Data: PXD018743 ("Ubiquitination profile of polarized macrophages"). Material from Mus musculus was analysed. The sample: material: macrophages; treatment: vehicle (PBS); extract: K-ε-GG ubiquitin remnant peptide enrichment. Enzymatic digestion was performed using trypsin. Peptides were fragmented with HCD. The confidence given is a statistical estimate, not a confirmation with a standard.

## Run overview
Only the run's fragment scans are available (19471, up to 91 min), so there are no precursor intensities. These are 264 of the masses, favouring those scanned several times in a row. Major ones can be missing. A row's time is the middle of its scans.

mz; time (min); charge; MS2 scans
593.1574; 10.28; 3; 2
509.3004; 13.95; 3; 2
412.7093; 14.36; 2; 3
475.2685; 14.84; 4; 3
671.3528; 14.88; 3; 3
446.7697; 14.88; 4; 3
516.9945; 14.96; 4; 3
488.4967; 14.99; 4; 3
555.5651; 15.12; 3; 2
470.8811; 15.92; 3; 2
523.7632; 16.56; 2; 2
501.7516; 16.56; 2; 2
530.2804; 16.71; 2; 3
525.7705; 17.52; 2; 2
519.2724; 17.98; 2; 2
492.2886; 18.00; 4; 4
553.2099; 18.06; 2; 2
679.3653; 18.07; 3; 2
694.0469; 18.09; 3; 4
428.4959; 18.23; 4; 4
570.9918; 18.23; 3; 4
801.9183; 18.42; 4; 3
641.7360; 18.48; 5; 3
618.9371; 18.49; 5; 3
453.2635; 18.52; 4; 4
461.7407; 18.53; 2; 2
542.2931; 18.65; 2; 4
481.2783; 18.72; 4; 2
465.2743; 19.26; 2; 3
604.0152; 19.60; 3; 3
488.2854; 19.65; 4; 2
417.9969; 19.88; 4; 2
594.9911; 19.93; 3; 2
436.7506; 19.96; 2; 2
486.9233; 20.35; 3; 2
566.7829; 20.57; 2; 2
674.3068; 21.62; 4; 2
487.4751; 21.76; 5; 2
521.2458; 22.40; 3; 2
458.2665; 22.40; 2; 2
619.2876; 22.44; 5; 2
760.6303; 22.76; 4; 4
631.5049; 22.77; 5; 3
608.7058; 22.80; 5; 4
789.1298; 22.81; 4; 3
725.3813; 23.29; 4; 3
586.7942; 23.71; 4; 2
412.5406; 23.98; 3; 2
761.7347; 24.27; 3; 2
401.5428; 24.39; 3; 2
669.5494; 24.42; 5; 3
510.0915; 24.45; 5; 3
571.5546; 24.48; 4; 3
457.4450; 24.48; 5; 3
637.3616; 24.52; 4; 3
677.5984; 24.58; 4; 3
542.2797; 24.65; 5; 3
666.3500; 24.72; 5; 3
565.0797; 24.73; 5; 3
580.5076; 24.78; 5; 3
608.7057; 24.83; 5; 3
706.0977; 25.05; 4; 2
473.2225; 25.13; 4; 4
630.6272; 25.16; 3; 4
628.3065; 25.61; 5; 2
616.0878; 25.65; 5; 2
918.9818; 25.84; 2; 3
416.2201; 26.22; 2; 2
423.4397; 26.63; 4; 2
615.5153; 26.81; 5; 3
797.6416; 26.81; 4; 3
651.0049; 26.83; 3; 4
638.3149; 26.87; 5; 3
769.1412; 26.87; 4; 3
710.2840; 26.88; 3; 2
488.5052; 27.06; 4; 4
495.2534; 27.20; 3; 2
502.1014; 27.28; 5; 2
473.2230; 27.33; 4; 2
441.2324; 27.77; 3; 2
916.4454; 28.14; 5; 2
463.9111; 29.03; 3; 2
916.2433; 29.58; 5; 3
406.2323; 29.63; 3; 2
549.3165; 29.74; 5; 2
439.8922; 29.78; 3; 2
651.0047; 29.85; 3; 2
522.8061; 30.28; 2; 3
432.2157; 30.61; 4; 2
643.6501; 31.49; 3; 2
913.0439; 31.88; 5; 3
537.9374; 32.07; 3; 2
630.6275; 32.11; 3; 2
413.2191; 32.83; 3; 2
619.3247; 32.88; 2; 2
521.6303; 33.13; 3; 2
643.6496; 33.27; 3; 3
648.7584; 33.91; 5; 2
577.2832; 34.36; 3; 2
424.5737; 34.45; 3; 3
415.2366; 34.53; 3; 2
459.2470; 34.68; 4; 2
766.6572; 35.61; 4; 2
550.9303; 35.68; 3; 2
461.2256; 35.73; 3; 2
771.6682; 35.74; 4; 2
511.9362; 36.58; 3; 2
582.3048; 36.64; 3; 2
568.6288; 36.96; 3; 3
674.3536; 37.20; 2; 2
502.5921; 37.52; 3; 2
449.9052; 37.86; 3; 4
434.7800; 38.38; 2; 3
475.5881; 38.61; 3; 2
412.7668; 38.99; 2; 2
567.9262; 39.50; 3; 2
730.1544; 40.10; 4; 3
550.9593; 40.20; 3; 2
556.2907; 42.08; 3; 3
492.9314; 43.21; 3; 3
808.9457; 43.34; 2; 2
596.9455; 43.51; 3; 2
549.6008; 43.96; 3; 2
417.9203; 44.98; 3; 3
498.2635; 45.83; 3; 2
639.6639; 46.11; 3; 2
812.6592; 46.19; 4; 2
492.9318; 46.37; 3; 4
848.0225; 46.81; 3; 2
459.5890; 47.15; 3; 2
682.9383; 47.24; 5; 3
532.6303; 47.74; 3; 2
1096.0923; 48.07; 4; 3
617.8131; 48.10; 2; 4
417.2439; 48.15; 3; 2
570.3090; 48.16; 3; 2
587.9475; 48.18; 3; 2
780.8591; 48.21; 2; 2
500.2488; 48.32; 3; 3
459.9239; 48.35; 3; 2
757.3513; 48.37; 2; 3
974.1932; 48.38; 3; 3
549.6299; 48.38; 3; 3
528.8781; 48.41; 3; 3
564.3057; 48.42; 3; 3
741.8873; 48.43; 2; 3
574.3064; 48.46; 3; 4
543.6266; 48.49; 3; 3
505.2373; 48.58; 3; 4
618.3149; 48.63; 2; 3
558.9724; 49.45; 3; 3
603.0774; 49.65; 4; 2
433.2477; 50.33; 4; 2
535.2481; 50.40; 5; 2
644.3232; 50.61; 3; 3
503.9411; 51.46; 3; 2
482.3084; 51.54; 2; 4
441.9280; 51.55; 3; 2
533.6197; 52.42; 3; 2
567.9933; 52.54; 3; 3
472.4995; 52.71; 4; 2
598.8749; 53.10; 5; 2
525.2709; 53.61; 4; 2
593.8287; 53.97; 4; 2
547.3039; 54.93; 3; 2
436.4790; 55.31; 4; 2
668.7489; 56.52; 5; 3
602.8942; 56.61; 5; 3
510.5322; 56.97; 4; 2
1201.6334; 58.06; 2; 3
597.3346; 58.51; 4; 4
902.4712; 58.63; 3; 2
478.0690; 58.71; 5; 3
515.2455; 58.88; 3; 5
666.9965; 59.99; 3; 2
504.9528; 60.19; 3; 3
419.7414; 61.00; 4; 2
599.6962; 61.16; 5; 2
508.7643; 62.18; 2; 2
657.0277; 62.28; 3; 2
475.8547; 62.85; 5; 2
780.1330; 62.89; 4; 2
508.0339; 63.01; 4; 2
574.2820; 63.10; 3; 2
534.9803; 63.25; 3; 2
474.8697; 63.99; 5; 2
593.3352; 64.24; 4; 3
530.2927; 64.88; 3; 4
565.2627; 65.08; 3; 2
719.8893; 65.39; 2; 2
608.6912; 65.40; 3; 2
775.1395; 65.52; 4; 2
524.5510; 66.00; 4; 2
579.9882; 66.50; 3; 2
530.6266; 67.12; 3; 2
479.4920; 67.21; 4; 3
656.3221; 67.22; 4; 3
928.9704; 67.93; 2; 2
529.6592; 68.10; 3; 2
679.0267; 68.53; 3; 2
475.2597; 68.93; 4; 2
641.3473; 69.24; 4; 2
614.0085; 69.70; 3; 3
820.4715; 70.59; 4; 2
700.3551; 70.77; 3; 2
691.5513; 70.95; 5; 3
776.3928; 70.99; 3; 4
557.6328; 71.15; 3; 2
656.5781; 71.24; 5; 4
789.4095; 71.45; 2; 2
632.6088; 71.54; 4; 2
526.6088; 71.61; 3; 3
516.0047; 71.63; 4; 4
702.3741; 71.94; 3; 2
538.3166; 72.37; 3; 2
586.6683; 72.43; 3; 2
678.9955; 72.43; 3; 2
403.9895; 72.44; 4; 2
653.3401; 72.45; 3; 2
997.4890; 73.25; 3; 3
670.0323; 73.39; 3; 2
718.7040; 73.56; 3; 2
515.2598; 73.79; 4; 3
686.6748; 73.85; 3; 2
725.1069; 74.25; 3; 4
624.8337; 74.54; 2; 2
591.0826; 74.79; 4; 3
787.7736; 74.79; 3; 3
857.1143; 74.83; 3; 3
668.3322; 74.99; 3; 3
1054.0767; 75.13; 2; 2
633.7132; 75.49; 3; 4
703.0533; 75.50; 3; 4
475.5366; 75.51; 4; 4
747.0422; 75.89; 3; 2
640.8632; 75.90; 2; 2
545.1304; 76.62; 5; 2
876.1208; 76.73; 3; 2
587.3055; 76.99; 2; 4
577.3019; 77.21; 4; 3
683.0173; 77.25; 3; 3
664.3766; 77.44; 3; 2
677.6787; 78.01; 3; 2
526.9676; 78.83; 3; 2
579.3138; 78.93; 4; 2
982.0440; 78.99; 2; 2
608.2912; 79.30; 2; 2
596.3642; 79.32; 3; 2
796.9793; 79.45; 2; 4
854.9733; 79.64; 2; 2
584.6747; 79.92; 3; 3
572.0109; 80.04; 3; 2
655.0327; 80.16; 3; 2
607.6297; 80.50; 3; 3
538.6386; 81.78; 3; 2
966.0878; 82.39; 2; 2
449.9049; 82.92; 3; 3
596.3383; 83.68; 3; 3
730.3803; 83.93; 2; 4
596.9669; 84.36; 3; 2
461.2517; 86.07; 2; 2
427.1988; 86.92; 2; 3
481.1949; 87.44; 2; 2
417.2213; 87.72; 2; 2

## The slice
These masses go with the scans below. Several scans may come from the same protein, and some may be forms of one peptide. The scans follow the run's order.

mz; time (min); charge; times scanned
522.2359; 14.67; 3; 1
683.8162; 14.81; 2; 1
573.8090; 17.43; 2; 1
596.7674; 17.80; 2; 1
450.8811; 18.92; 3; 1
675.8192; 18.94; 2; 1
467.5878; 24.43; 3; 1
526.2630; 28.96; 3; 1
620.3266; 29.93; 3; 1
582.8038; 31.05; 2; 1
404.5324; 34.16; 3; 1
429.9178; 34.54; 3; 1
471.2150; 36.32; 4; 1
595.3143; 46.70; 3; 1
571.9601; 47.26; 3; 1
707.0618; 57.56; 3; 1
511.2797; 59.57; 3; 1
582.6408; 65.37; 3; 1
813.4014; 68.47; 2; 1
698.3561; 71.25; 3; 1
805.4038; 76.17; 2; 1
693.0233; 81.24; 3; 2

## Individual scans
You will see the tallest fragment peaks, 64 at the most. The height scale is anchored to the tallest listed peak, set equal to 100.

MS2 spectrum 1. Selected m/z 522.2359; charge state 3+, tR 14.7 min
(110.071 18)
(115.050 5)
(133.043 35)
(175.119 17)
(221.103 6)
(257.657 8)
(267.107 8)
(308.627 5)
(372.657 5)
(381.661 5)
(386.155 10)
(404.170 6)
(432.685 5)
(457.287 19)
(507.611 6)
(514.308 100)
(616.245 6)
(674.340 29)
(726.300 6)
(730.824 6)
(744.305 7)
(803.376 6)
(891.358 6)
Best match: EHHTEQEC(+57.02)PK(+114.04)R
ID confidence: confident
Explained peaks: 175.119 y1 +R | 514.308 y3 +PK(+114.04) | 257.657 y3^2 | 674.340 y4 +C(+57.02) | 803.376 y5 +E | 267.107 b2 +EH | 404.170 b3 +H | 381.661 b6^2 +TEQ | 891.358 b7 +E | 386.155 b3-H2O | 616.245 b5-H2O | 308.627 b5-H2O^2 | 744.305 b6-H2O | 372.657 b6-H2O^2 | 110.071 Imm-H | 133.043 Imm-C(cam)

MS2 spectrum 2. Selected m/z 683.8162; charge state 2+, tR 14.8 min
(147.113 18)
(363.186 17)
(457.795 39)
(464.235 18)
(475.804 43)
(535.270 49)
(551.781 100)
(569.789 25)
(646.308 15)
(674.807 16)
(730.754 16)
Best match: EANM(+15.99)K(+114.04)QATSEK
ID confidence: fairly confident
Explained peaks: 147.113 y1 +K | 363.186 y3 +SE | 464.235 y4 +T | 535.270 y5 +A | 646.308 y6-NH3 | 674.807 prec-H2O^2

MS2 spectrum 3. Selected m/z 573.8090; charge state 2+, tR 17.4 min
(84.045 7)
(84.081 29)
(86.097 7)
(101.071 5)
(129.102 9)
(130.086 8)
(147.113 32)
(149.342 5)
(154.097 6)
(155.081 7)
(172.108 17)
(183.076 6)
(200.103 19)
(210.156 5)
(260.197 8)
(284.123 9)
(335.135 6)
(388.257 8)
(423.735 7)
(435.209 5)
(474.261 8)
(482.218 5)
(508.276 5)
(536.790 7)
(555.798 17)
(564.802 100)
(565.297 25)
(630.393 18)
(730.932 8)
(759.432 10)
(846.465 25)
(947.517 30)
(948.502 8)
Best match: QATSEK(+114.04)QLK
ID confidence: confident
Explained peaks: 147.113 y1 +K | 260.197 y2 +L | 388.257 y3 +Q | 630.393 y4 +K(+114.04) | 759.432 y5 +E | 846.465 y6 +S | 423.735 y6^2 | 947.517 y7 +T | 474.261 y7^2 | 200.103 b2 +QA | 129.102 y1-H2O | 130.086 y1-NH3 | 183.076 b2-NH3 | 284.123 b3-NH3 | 435.209 b7-H2O^2 | 101.071 a1 | 172.108 a2 | 564.802 prec-H2O^2 | 565.297 prec-NH3^2 | 84.045 Imm-E-H2O | 84.081 Imm-K-NH3 | 86.097 Imm-L/I

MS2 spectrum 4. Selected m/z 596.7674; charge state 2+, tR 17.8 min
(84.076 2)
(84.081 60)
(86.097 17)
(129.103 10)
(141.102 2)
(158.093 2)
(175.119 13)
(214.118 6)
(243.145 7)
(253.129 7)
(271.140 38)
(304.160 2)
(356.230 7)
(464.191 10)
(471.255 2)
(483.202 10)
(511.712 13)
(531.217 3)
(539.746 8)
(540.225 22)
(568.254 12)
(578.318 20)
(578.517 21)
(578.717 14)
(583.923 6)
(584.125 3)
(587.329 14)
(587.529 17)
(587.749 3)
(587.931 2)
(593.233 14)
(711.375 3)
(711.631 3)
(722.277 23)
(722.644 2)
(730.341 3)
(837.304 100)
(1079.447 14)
Best match: LK(+114.04)DEEC(+57.02)ER
ID confidence: confident
Explained peaks: 175.119 y1 +R | 304.160 y2 +E | 464.191 y3 +C(+57.02) | 593.233 y4 +E | 722.277 y5 +E | 837.304 y6 +D | 1079.447 y7 +K(+114.04) | 540.225 y7^2 | 356.230 b2 +LK(+114.04) | 471.255 b3 +D | 158.093 y1-NH3 | 531.217 y7-H2O^2 | 86.097 Imm-L/I

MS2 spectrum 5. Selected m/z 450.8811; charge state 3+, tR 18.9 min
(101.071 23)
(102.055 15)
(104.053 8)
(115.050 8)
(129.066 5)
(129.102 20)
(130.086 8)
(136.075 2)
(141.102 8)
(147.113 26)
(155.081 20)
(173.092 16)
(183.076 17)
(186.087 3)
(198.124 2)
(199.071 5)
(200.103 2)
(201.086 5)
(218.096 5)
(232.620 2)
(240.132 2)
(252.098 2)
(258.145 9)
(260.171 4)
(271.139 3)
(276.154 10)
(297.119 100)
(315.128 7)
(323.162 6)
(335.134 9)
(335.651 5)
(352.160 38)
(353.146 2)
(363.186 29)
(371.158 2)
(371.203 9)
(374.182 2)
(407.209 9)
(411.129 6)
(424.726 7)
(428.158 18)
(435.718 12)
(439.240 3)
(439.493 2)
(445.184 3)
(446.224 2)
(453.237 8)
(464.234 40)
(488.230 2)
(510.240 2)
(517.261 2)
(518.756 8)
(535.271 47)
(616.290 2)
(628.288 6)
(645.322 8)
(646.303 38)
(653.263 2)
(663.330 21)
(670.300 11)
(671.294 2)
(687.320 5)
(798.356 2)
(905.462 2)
Against scan 2, the neutral mass is about 16.00 Da lighter. Shared peaks include scan 2's y1, y3, y4 and y5.
Best match: EANMK(+114.04)QATSEK
ID confidence: confident
Explained peaks: 147.113 y1 +K | 276.154 y2 +E | 363.186 y3 +S | 464.234 y4 +T | 232.620 y4^2 | 535.271 y5 +A | 663.330 y6 +Q | 905.462 y7 +K(+114.04) | 453.237 y7^2 | 518.756 y8^2 +M | 201.086 b2 +EA | 315.128 b3 +N | 129.102 y1-H2O | 130.086 y1-NH3 | 258.145 y2-H2O | 446.224 y4-H2O | 517.261 y5-H2O | 645.322 y6-H2O | 646.303 y6-NH3 | 323.162 y6-H2O^2 | 510.240 y8-NH3^2 | 183.076 b2-H2O | 297.119 b3-H2O | 428.158 b4-H2O | 670.300 b5-H2O | 335.651 b5-H2O^2 | 798.356 b6-H2O | 102.055 a1 | 173.092 a2 | 186.087 int AN | 200.103 int QA | 371.203 int K(+114.04)Q | 374.182 int MK(+114.04) | 488.230 int NMK(+114.04) | 101.071 Imm-Q | 104.053 Imm-M

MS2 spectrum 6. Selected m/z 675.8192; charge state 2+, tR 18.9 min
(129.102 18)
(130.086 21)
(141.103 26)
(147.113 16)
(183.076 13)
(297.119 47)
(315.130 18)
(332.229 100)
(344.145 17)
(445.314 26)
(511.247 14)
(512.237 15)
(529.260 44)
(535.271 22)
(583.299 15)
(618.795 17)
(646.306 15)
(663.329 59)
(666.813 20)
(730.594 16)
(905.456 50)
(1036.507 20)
The same neutral mass as scan 5, at another charge and at about the same time. Shared peaks include that scan's b3, y1, y5 and y6.
Best match: EANMK(+114.04)QATSEK
ID confidence: confident
Explained peaks: 147.113 y1 +K | 535.271 y5 | 663.329 y6 +Q | 1036.507 y8 +MK(+114.04) | 315.130 b3 +EAN | 129.102 y1-H2O | 130.086 y1-NH3 | 646.306 y6-NH3 | 183.076 b2-H2O | 297.119 b3-H2O | 666.813 prec-H2O^2

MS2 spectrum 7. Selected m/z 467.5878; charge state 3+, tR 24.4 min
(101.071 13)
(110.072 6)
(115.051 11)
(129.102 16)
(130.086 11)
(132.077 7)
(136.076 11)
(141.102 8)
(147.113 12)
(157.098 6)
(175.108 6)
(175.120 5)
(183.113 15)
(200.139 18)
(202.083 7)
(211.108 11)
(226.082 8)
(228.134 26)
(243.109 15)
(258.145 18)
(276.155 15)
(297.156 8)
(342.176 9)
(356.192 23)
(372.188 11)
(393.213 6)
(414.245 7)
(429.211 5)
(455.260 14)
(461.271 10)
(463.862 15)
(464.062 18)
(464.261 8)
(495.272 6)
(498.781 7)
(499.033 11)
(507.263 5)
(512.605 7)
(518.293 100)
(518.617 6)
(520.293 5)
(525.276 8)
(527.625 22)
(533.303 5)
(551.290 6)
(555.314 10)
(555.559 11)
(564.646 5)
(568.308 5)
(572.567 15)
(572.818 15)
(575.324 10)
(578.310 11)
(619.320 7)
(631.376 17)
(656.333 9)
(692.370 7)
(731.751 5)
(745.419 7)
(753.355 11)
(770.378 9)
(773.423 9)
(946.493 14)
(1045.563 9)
Best match: LNQVSNNIK(+114.04)EK
ID confidence: confident
Explained peaks: 147.113 y1 +K | 276.155 y2 +E | 518.293 y3 +K(+114.04) | 631.376 y4 +I | 745.419 y5 +N | 946.493 y7 +SN | 1045.563 y8 +V | 228.134 b2 +LN | 356.192 b3 +Q | 455.260 b4 +V | 656.333 b6 +SN | 770.378 b7 +N | 129.102 y1-H2O | 130.086 y1-NH3 | 258.145 y2-H2O | 578.310 y9-H2O^2 | 211.108 b2-NH3 | 753.355 b7-NH3 | 200.139 a2 | 202.083 int SN | 243.109 int NQ | 342.176 int NQV | 372.188 int K(+114.04)E | 429.211 int NQVS | 101.071 Imm-Q

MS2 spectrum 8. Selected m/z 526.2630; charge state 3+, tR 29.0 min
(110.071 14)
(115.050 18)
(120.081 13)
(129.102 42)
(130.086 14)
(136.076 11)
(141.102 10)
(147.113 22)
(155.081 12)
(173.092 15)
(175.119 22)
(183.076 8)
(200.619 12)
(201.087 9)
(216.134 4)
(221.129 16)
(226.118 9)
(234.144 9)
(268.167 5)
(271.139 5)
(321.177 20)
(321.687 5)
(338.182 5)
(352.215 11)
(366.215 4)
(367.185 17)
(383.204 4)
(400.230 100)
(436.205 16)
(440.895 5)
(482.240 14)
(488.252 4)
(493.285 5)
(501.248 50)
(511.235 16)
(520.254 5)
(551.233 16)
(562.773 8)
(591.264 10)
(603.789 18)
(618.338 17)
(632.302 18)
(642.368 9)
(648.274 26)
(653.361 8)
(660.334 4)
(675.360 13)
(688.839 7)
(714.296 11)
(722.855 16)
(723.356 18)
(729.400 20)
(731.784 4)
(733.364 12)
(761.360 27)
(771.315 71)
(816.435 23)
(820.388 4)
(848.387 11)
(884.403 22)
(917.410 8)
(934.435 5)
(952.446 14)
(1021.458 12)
Best match: GFRDDGLSSK(+114.04)PQR
ID confidence: fairly confident
Explained peaks: 175.119 y1 +R | 400.230 y3 +PQ | 200.619 y3^2 | 642.368 y4 +K(+114.04) | 321.687 y4^2 | 729.400 y5 +S | 816.435 y6 +S | 648.274 b6 | 761.360 b7 +L | 848.387 b8 +S | 383.204 y3-NH3 | 917.410 b9-H2O | 733.364 a7 | 820.388 a8 | 120.081 Imm-F

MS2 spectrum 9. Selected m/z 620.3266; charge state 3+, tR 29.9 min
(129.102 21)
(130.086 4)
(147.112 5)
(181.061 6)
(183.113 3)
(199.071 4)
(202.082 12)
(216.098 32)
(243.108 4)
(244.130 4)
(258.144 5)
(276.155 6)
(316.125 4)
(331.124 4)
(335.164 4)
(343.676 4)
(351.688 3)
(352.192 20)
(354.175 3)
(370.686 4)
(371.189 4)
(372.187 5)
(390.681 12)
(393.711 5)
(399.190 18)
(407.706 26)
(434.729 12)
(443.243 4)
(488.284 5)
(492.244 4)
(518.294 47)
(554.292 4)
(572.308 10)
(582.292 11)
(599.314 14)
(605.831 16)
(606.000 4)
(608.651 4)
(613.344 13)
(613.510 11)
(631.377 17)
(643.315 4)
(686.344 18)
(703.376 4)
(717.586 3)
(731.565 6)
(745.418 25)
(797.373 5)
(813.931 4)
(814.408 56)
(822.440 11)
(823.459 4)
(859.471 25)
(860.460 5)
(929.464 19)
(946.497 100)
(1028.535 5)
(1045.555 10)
Relative to scan 7, the neutral mass is about 458.22 Da heavier. Recurring here: scan 7's y1, y2, y3, y4, y5, y7 and y8. Shifted by that mass: that scan's b2 to 686.344 (b6 here), b3 to 814.408 (b7 here).
Best match: SQDKLNQVSNNIK(+114.04)EK
ID confidence: confident
Explained peaks: 147.112 y1 +K | 276.155 y2 +E | 518.294 y3 +K(+114.04) | 631.377 y4 +I | 745.418 y5 +N | 859.471 y6 +N | 946.497 y7 +S | 1045.555 y8 +V | 822.440 y13^2 | 216.098 b2 +SQ | 331.124 b3 +D | 572.308 b5 +KL | 686.344 b6 +N | 343.676 b6^2 | 814.408 b7 +Q | 407.706 b7^2 | 129.102 y1-H2O | 130.086 y1-NH3 | 258.144 y2-H2O | 929.464 y7-NH3 | 1028.535 y8-NH3 | 813.931 y13-NH3^2 | 199.071 b2-NH3 | 554.292 b5-H2O | 335.164 b6-NH3^2 | 797.373 b7-NH3 | 399.190 b7-NH3^2 | 492.244 b9-NH3^2 | 202.082 int SN | 243.108 int NQ | 244.130 int DK | 316.125 int SNN | 354.175 int K(+114.04)E-H2O | 372.187 int K(+114.04)E | 599.314 int NIK(+114.04)E

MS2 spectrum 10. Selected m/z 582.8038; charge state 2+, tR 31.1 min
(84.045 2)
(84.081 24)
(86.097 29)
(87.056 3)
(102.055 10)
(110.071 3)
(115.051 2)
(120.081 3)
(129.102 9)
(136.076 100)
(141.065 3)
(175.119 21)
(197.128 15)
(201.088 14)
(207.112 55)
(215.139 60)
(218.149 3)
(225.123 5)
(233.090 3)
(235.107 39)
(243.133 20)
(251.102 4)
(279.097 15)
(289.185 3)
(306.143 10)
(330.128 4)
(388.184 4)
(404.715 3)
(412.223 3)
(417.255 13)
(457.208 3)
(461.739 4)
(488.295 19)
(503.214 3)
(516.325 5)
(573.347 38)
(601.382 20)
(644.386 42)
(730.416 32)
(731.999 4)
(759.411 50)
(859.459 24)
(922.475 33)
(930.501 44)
Best match: AYAEELAK(+114.04)R
ID confidence: confident
Explained peaks: 175.119 y1 +R | 417.255 y2 +K(+114.04) | 488.295 y3 +A | 601.382 y4 +L | 730.416 y5 +E | 859.459 y6 +E | 930.501 y7 +A | 235.107 b2 +AY | 306.143 b3 +A | 207.112 a2 | 201.088 int AE | 215.139 int EL-CO | 225.123 int EL-H2O | 243.133 int EL | 330.128 int AEE | 84.045 Imm-E-H2O | 86.097 Imm-L/I | 102.055 Imm-E | 136.076 Imm-Y

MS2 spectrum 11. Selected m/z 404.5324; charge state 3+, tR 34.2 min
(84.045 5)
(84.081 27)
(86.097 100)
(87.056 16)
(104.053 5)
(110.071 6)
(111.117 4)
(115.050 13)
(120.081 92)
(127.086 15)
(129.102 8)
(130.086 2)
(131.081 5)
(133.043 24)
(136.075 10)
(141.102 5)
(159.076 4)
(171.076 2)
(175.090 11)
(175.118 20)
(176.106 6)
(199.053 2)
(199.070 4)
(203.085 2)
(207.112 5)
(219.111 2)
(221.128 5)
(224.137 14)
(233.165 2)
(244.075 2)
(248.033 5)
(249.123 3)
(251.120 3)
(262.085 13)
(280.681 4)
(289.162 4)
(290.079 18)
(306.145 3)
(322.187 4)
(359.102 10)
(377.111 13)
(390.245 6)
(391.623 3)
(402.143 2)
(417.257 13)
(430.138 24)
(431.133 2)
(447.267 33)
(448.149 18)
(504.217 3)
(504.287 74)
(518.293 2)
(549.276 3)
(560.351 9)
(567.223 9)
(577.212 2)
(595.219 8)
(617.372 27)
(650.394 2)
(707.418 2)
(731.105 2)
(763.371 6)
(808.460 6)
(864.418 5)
Best match: C(+57.02)ESAFLSK(+114.04)R
ID confidence: confident
Explained peaks: 175.118 y1 +R | 417.257 y2 +K(+114.04) | 504.287 y3 +S | 617.372 y4 +L | 290.079 b2 +C(+57.02)E | 377.111 b3 +S | 448.149 b4 +A | 595.219 b5 +F | 359.102 b3-H2O | 430.138 b4-H2O | 577.212 b5-H2O | 133.043 a1 | 262.085 a2 | 567.223 a5 | 131.081 int SA-CO | 159.076 int SA | 219.111 int AF | 306.145 int SAF | 84.045 Imm-E-H2O | 86.097 Imm-L/I | 120.081 Imm-F

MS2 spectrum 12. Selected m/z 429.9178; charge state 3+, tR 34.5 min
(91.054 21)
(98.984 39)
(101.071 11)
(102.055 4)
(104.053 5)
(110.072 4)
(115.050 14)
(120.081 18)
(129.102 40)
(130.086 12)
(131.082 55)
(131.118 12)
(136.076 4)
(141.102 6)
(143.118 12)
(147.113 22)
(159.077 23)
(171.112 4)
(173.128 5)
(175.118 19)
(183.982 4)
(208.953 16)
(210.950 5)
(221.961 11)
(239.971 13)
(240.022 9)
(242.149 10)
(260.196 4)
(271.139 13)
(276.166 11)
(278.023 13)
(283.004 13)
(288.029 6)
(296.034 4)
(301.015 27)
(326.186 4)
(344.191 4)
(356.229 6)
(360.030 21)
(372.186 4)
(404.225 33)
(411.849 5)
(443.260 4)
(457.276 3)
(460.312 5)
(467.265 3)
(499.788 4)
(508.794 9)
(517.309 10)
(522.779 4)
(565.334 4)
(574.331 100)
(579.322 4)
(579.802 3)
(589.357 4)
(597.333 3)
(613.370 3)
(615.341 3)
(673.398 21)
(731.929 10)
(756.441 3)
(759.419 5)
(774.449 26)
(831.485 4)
Best match: SAIK(+114.04)TVGLQTR
ID confidence: confident
Explained peaks: 175.118 y1 +R | 276.166 y2 +T | 404.225 y3 +Q | 517.309 y4 +L | 574.331 y5 +G | 673.398 y6 +V | 774.449 y7 +T | 508.794 y8^2 +K(+114.04) | 565.334 y9^2 +I | 159.077 b2 +SA | 615.341 b5 +IK(+114.04)T | 756.441 y7-H2O | 499.788 y8-H2O^2 | 597.333 b5-H2O | 131.082 a2 | 143.118 int GL-CO | 171.112 int GL | 242.149 int LQ | 344.191 int K(+114.04)T | 356.229 int IK(+114.04) | 443.260 int K(+114.04)TV | 457.276 int IK(+114.04)T | 101.071 Imm-Q

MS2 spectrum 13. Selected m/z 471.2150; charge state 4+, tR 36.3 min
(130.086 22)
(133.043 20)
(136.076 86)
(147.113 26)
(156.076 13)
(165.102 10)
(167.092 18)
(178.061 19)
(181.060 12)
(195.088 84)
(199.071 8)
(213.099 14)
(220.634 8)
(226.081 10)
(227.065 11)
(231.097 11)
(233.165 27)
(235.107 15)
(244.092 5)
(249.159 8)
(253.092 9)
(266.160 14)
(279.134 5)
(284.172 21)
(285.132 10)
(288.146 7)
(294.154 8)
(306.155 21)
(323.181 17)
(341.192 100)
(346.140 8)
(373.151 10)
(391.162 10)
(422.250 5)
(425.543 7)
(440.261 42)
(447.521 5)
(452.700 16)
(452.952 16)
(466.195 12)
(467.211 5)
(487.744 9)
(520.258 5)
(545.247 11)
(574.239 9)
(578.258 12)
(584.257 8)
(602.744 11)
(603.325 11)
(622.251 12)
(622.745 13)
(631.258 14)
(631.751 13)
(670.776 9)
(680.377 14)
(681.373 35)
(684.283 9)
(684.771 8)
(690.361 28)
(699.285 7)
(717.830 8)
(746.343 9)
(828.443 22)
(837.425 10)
Best match: QDFC(+57.02)K(+114.04)DHFSYVGHK
ID confidence: confident
Explained peaks: 147.113 y1 +K | 284.172 y2 +H | 341.192 y3 +G | 440.261 y4 +V | 220.634 y4^2 | 603.325 y5 +Y | 690.361 y6 +S | 837.425 y7 +F | 487.744 y8^2 +H | 746.343 y11^2 +C(+57.02)K(+114.04)D | 244.092 b2 +QD | 391.162 b3 +F | 130.086 y1-NH3 | 266.160 y2-H2O | 323.181 y3-H2O | 422.250 y4-H2O | 226.081 b2-H2O | 227.065 b2-NH3 | 373.151 b3-H2O | 631.258 b9-H2O^2 | 631.751 b9-NH3^2 | 167.092 int GH-CO | 195.088 int GH | 235.107 int FS | 253.092 int DH | 285.132 int HF | 294.154 int VGH | 133.043 Imm-C(cam) | 136.076 Imm-Y

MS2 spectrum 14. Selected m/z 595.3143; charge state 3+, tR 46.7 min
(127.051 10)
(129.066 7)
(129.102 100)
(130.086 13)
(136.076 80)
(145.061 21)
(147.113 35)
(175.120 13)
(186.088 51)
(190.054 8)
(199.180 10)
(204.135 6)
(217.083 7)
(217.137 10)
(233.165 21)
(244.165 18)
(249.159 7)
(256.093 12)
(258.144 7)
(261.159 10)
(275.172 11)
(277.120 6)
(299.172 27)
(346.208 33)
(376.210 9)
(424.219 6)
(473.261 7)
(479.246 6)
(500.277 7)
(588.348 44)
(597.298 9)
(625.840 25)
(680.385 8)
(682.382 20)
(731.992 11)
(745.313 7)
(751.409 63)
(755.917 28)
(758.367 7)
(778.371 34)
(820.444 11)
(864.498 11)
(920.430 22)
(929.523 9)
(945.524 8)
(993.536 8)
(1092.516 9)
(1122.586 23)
Best match: GSEFLKEELYK(+114.04)AQK
ID confidence: confident
Explained peaks: 147.113 y1 +K | 275.172 y2 +Q | 346.208 y3 +A | 588.348 y4 +K(+114.04) | 751.409 y5 +Y | 376.210 y5^2 | 864.498 y6 +L | 993.536 y7 +E | 1122.586 y8 +E | 625.840 y9^2 +K | 682.382 y10^2 +L | 755.917 y11^2 +F | 820.444 y12^2 +E | 145.061 b2 +GS | 920.430 b8 | 129.102 y1-H2O | 130.086 y1-NH3 | 258.144 y2-NH3 | 127.051 b2-H2O | 256.093 b3-H2O | 217.083 int SE | 233.165 int FL-CO | 261.159 int FL | 277.120 int EF | 136.076 Imm-Y

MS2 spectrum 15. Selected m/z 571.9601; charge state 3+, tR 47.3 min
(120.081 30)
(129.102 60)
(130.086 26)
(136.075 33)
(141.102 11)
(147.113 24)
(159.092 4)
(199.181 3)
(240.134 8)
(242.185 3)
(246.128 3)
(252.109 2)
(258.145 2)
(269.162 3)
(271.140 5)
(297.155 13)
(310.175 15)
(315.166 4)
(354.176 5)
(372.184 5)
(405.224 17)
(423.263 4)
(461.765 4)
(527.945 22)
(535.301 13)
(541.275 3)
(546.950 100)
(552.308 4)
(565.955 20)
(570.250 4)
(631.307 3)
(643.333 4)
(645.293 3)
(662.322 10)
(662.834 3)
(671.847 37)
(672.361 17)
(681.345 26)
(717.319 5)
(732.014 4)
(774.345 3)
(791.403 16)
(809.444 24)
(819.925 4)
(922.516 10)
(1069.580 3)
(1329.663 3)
Best match: EK(+114.04)GSEFLKEELYK
ID confidence: confident
Explained peaks: 147.113 y1 +K | 310.175 y2 +Y | 423.263 y3 +L | 552.308 y4 +E | 681.345 y5 +E | 809.444 y6 +K | 405.224 y6^2 | 922.516 y7 +L | 461.765 y7^2 | 1069.580 y8 +F | 535.301 y8^2 | 643.333 y10^2 +SE | 671.847 y11^2 +G | 372.184 b2 +EK(+114.04) | 645.293 b5 +GSE | 129.102 y1-H2O | 130.086 y1-NH3 | 662.834 y11-H2O^2 | 354.176 b2-H2O | 774.345 b6-H2O | 565.955 prec-H2O^3 | 240.134 int KE-H2O | 242.185 int LK | 258.145 int KE | 120.081 Imm-F | 136.075 Imm-Y

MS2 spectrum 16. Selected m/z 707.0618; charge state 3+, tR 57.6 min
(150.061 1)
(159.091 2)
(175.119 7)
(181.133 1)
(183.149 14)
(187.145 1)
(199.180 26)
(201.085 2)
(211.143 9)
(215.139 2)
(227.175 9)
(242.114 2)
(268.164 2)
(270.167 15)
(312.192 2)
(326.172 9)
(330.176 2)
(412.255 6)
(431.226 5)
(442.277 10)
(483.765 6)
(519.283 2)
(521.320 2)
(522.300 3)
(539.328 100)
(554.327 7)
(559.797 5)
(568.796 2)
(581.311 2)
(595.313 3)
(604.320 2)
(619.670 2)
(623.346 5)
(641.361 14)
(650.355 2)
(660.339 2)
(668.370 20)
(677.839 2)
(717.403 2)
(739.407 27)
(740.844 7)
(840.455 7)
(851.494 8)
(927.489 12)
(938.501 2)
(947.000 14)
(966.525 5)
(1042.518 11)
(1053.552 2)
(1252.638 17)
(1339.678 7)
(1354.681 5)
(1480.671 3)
Best match: LLPLTK(+114.04)SPLDSTAEPPAVR
ID confidence: confident
Explained peaks: 175.119 y1 +R | 442.277 y4 +PAV | 539.328 y5 +P | 270.167 y5^2 | 668.370 y6 +E | 739.407 y7 +A | 840.455 y8 +T | 927.489 y9 +S | 1042.518 y10 +D | 1252.638 y12 +PL | 1339.678 y13 +S | 947.000 y17^2 | 227.175 b2 +LL | 522.300 y5-NH3 | 650.355 y6-H2O | 326.172 y6-NH3^2 | 938.501 y17-NH3^2 | 717.403 b13-H2O^2 | 199.180 a2 | 183.149 int LP-CO | 187.145 int LT-CO | 201.085 int AE | 211.143 int LP | 215.139 int LT | 268.164 int PAV | 312.192 int PLT | 330.176 int K(+114.04)S | 431.226 int TK(+114.04)S | 554.327 int PLTK(+114.04) | 641.361 int PLTK(+114.04)S

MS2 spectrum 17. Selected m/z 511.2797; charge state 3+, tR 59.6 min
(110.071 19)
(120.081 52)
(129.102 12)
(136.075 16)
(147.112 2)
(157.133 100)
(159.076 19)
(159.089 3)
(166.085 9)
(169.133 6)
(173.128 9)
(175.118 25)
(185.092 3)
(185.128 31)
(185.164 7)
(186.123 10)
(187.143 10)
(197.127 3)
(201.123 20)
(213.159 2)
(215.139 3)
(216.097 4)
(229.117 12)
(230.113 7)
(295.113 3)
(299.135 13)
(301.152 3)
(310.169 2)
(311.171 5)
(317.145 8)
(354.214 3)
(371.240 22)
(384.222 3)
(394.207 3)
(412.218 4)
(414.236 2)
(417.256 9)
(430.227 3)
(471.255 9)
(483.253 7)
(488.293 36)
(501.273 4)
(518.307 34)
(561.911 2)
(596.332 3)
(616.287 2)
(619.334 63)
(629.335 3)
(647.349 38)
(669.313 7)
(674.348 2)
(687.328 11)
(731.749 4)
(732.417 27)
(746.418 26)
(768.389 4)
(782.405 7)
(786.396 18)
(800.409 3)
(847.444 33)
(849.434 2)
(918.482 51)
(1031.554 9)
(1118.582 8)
Best match: AITGASLADIMAK(+114.04)R
ID confidence: confident
Explained peaks: 175.118 y1 +R | 417.256 y2 +K(+114.04) | 488.293 y3 +A | 619.334 y4 +M | 310.169 y4^2 | 732.417 y5 +I | 847.444 y6 +D | 918.482 y7 +A | 1031.554 y8 +L | 674.348 y12^2 | 185.128 b2 +AI | 414.236 b5 +TGA | 800.409 b9 | 483.253 b6-H2O | 596.332 b7-H2O | 782.405 b9-H2O | 157.133 a2 | 159.076 int TG | 173.128 int SL-CO | 187.143 int IT-CO | 197.127 int IT-H2O | 201.123 int SL | 215.139 int IT | 216.097 int GAS | 229.117 int DI | 230.113 int TGA | 317.145 int TGAS

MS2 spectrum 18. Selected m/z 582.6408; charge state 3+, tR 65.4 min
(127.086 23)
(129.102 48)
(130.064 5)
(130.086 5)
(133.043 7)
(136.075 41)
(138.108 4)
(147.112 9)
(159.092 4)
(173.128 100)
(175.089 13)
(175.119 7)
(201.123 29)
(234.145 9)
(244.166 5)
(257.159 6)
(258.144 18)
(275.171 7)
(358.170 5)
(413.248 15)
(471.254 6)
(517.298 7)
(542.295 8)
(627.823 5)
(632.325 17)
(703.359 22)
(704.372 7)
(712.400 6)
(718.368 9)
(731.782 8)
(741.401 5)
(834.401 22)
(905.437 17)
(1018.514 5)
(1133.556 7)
Best match: SIGLK(+114.04)DLAMADLEQK
ID confidence: confident
Explained peaks: 147.112 y1 +K | 275.171 y2 +Q | 517.298 y4 +LE | 632.325 y5 +D | 703.359 y6 +A | 834.401 y7 +M | 905.437 y8 +A | 1018.514 y9 +L | 1133.556 y10 +D | 201.123 b2 +SI | 258.144 b3 +G | 129.102 y1-H2O | 130.086 y1-NH3 | 257.159 y2-H2O | 173.128 a2 | 358.170 int K(+114.04)D | 413.248 int GLK(+114.04) | 471.254 int LK(+114.04)D | 542.295 int K(+114.04)DLA

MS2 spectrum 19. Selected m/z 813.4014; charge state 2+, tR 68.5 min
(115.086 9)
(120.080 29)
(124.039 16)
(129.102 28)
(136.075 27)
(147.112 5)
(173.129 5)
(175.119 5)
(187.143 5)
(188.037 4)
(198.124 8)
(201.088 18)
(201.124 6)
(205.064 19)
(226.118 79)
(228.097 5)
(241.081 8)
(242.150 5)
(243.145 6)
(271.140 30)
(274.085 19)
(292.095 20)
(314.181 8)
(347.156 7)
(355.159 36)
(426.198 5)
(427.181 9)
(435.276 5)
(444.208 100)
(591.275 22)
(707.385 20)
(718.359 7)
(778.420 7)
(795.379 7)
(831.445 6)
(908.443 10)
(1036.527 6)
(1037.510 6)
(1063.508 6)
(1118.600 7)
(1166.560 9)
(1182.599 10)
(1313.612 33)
Best match: GM(+15.99)SLAK(+114.04)LGFFPQEA
ID confidence: confident
Explained peaks: 347.156 y3 +QEA | 444.208 y4 +P | 591.275 y5 +F | 795.379 y7 +GF | 908.443 y8 +L | 205.064 b2 +GM(+15.99) | 292.095 b3 +S | 718.359 b6 +LAK(+114.04) | 831.445 b7 +L | 1182.599 b10 +GFF | 201.088 y2-H2O | 426.198 y4-H2O | 427.181 y4-NH3 | 228.097 b3-CH4SO | 274.085 b3-H2O | 1118.600 b10-CH4SO | 173.129 int SL-CO | 198.124 int PQ-CO | 201.124 int SL | 226.118 int PQ | 314.181 int AK(+114.04) | 355.159 int PQE | 120.080 Imm-F

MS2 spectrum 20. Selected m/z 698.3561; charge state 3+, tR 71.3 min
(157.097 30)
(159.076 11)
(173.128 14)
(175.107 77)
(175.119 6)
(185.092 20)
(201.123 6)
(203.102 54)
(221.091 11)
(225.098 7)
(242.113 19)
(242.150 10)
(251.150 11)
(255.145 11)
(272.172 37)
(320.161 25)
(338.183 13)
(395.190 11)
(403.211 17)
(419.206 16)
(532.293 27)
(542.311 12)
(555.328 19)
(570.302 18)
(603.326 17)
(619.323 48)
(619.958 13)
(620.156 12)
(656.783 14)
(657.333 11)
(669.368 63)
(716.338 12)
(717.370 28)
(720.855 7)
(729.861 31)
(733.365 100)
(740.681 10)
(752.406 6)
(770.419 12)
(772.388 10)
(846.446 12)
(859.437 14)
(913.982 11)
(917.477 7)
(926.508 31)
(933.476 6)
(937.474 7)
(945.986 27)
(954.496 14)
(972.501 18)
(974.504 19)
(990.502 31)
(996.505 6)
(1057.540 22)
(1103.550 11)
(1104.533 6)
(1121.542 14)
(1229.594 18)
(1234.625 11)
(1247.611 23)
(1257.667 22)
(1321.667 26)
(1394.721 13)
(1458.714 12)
Best match: TTGYVIHSLMGSINSIM(+15.99)PR
ID confidence: confident
Explained peaks: 175.119 y1 +R | 272.172 y2 +P | 419.206 y3 +M(+15.99) | 532.293 y4 +I | 619.323 y5 +S | 733.365 y6 +N | 846.446 y7 +I | 933.476 y8 +S | 990.502 y9 +G | 1121.542 y10 +M | 1234.625 y11 +L | 1321.667 y12 +S | 1458.714 y13 +H | 729.861 y13^2 | 917.477 y16^2 +YVI | 945.986 y17^2 +G | 996.505 y18^2 +T | 203.102 b2 +TT | 772.388 b7 | 859.437 b8 +S | 972.501 b9 +L | 1103.550 b10 +M | 1247.611 b12 +GS | 255.145 y2-NH3 | 555.328 y5-CH4SO | 669.368 y6-CH4SO | 716.338 y6-NH3 | 926.508 y9-CH4SO | 1057.540 y10-CH4SO | 1257.667 y12-CH4SO | 1394.721 y13-CH4SO | 720.855 y13-H2O^2 | 913.982 y17-CH4SO^2 | 937.474 y17-NH3^2 | 185.092 b2-H2O | 242.113 b3-H2O | 954.496 b9-H2O | 1229.594 b12-H2O | 175.107 a2 | 159.076 int TG | 173.128 int SL-CO | 201.123 int SL | 221.091 int GY | 225.098 int HS | 251.150 int IH | 320.161 int GYV | 338.183 int IHS

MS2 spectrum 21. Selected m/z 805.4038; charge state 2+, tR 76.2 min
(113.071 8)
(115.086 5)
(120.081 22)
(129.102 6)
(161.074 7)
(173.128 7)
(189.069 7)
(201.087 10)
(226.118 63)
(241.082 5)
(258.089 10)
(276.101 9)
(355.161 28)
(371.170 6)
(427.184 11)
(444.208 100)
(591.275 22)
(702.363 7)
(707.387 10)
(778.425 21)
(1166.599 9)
Compared with scan 19, the neutral mass is about 16.00 Da lighter. Shared peaks include that scan's y4 and y5. Shifted by that mass: scan 19's b2 to 189.069, b3 to 276.101, b6 to 702.363, b10 to 1166.599.
Best match: GMSLAK(+114.04)LGFFPQEA
ID confidence: fairly confident
Explained peaks: 444.208 y4 | 591.275 y5 +F | 189.069 b2 +GM | 276.101 b3 +S | 702.363 b6 +LAK(+114.04) | 1166.599 b10 | 201.087 y2-H2O | 427.184 y4-NH3 | 258.089 b3-H2O | 371.170 b4-H2O | 161.074 a2 | 226.118 int PQ | 355.161 int PQE | 120.081 Imm-F

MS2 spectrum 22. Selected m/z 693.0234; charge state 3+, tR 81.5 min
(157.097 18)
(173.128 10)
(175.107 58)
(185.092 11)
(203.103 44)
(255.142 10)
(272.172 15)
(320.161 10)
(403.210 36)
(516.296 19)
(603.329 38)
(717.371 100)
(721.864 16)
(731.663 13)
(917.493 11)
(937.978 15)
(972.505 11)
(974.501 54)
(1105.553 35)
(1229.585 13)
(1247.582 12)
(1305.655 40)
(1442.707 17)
Against scan 20, the neutral mass is about 16.00 Da lighter. Shared peaks include scan 20's b2, b9 and y2. Shifted by that mass: scan 20's y3 to 403.210, y4 to 516.296, y5 to 603.329, y6 to 717.371, y8 to 917.493.
Best match: TTGYVIHSLMGSINSIMPR
ID confidence: confident
Explained peaks: 272.172 y2 +PR | 403.210 y3 +M | 516.296 y4 +I | 603.329 y5 +S | 717.371 y6 +N | 917.493 y8 +SI | 974.501 y9 +G | 1105.553 y10 +M | 1305.655 y12 +SL | 1442.707 y13 +H | 721.864 y13^2 | 937.978 y17^2 | 203.103 b2 +TT | 972.505 b9 | 255.142 y2-NH3 | 185.092 b2-H2O | 1229.585 b12-H2O | 175.107 a2 | 320.161 int GYV

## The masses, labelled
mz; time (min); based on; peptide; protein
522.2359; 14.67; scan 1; EHHTEQEC(+57.02)PK(+114.04)R; Traf2
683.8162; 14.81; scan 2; EANM(+15.99)K(+114.04)QATSEK; Rab3il1
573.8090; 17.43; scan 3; QATSEK(+114.04)QLK; Rab3il1
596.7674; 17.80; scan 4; LK(+114.04)DEEC(+57.02)ER; Rab3il1
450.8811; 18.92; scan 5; EANMK(+114.04)QATSEK; Rab3il1
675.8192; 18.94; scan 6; EANMK(+114.04)QATSEK; Rab3il1
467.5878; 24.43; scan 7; LNQVSNNIK(+114.04)EK; Hsd17b12
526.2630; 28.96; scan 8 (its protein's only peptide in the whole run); GFRDDGLSSK(+114.04)PQR; Mga (rests on one peptide)
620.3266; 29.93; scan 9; SQDKLNQVSNNIK(+114.04)EK; Hsd17b12
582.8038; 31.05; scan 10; AYAEELAK(+114.04)R; Hsd17b12
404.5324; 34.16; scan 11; C(+57.02)ESAFLSK(+114.04)R; Rpl24
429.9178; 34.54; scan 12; SAIK(+114.04)TVGLQTR; Hsd17b12
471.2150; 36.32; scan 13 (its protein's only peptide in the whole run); QDFC(+57.02)K(+114.04)DHFSYVGHK; Zfand2a (rests on one peptide)
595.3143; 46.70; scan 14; GSEFLKEELYK(+114.04)AQK; Rab3il1
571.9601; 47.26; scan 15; EK(+114.04)GSEFLKEELYK; Rab3il1
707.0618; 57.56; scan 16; LLPLTK(+114.04)SPLDSTAEPPAVR; Sec24c
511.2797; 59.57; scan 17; AITGASLADIMAK(+114.04)R; Rpl24
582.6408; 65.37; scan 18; SIGLK(+114.04)DLAMADLEQK; Traf2
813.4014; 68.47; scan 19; GM(+15.99)SLAK(+114.04)LGFFPQEA; Rab3il1
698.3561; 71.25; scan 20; TTGYVIHSLMGSINSIM(+15.99)PR; Hsd17b12
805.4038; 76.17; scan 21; GMSLAK(+114.04)LGFFPQEA; Rab3il1
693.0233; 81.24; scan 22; TTGYVIHSLMGSINSIMPR; Hsd17b12

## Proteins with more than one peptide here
- Scans 1 and 18: 2 peptides of TNF receptor-associated factor 2 (Traf2, P39429). These scans cover residues 149-159 and 327-341 of its 501 residues.
- Scans 2, 3, 4, 5, 6, 14, 15, 19 and 21: 6 peptides of Guanine nucleotide exchange factor for Rab-3A (Rab3il1, Q8VDV3). These scans cover residues 74-89, 93-100, 129-142 and 370-383 of its 383 residues.
- Scans 7, 9, 10, 12, 20 and 22: 5 peptides of Very-long-chain 3-oxoacyl-CoA reductase (Hsd17b12, O70503). These scans cover residues 65-73, 83-97 and 258-287 of its 312 residues.
- Scans 11 and 17: 2 peptides of Large ribosomal subunit protein eL24 (Rpl24, Q8BP67). These scans cover residues 36-44 and 81-94 of its 157 residues.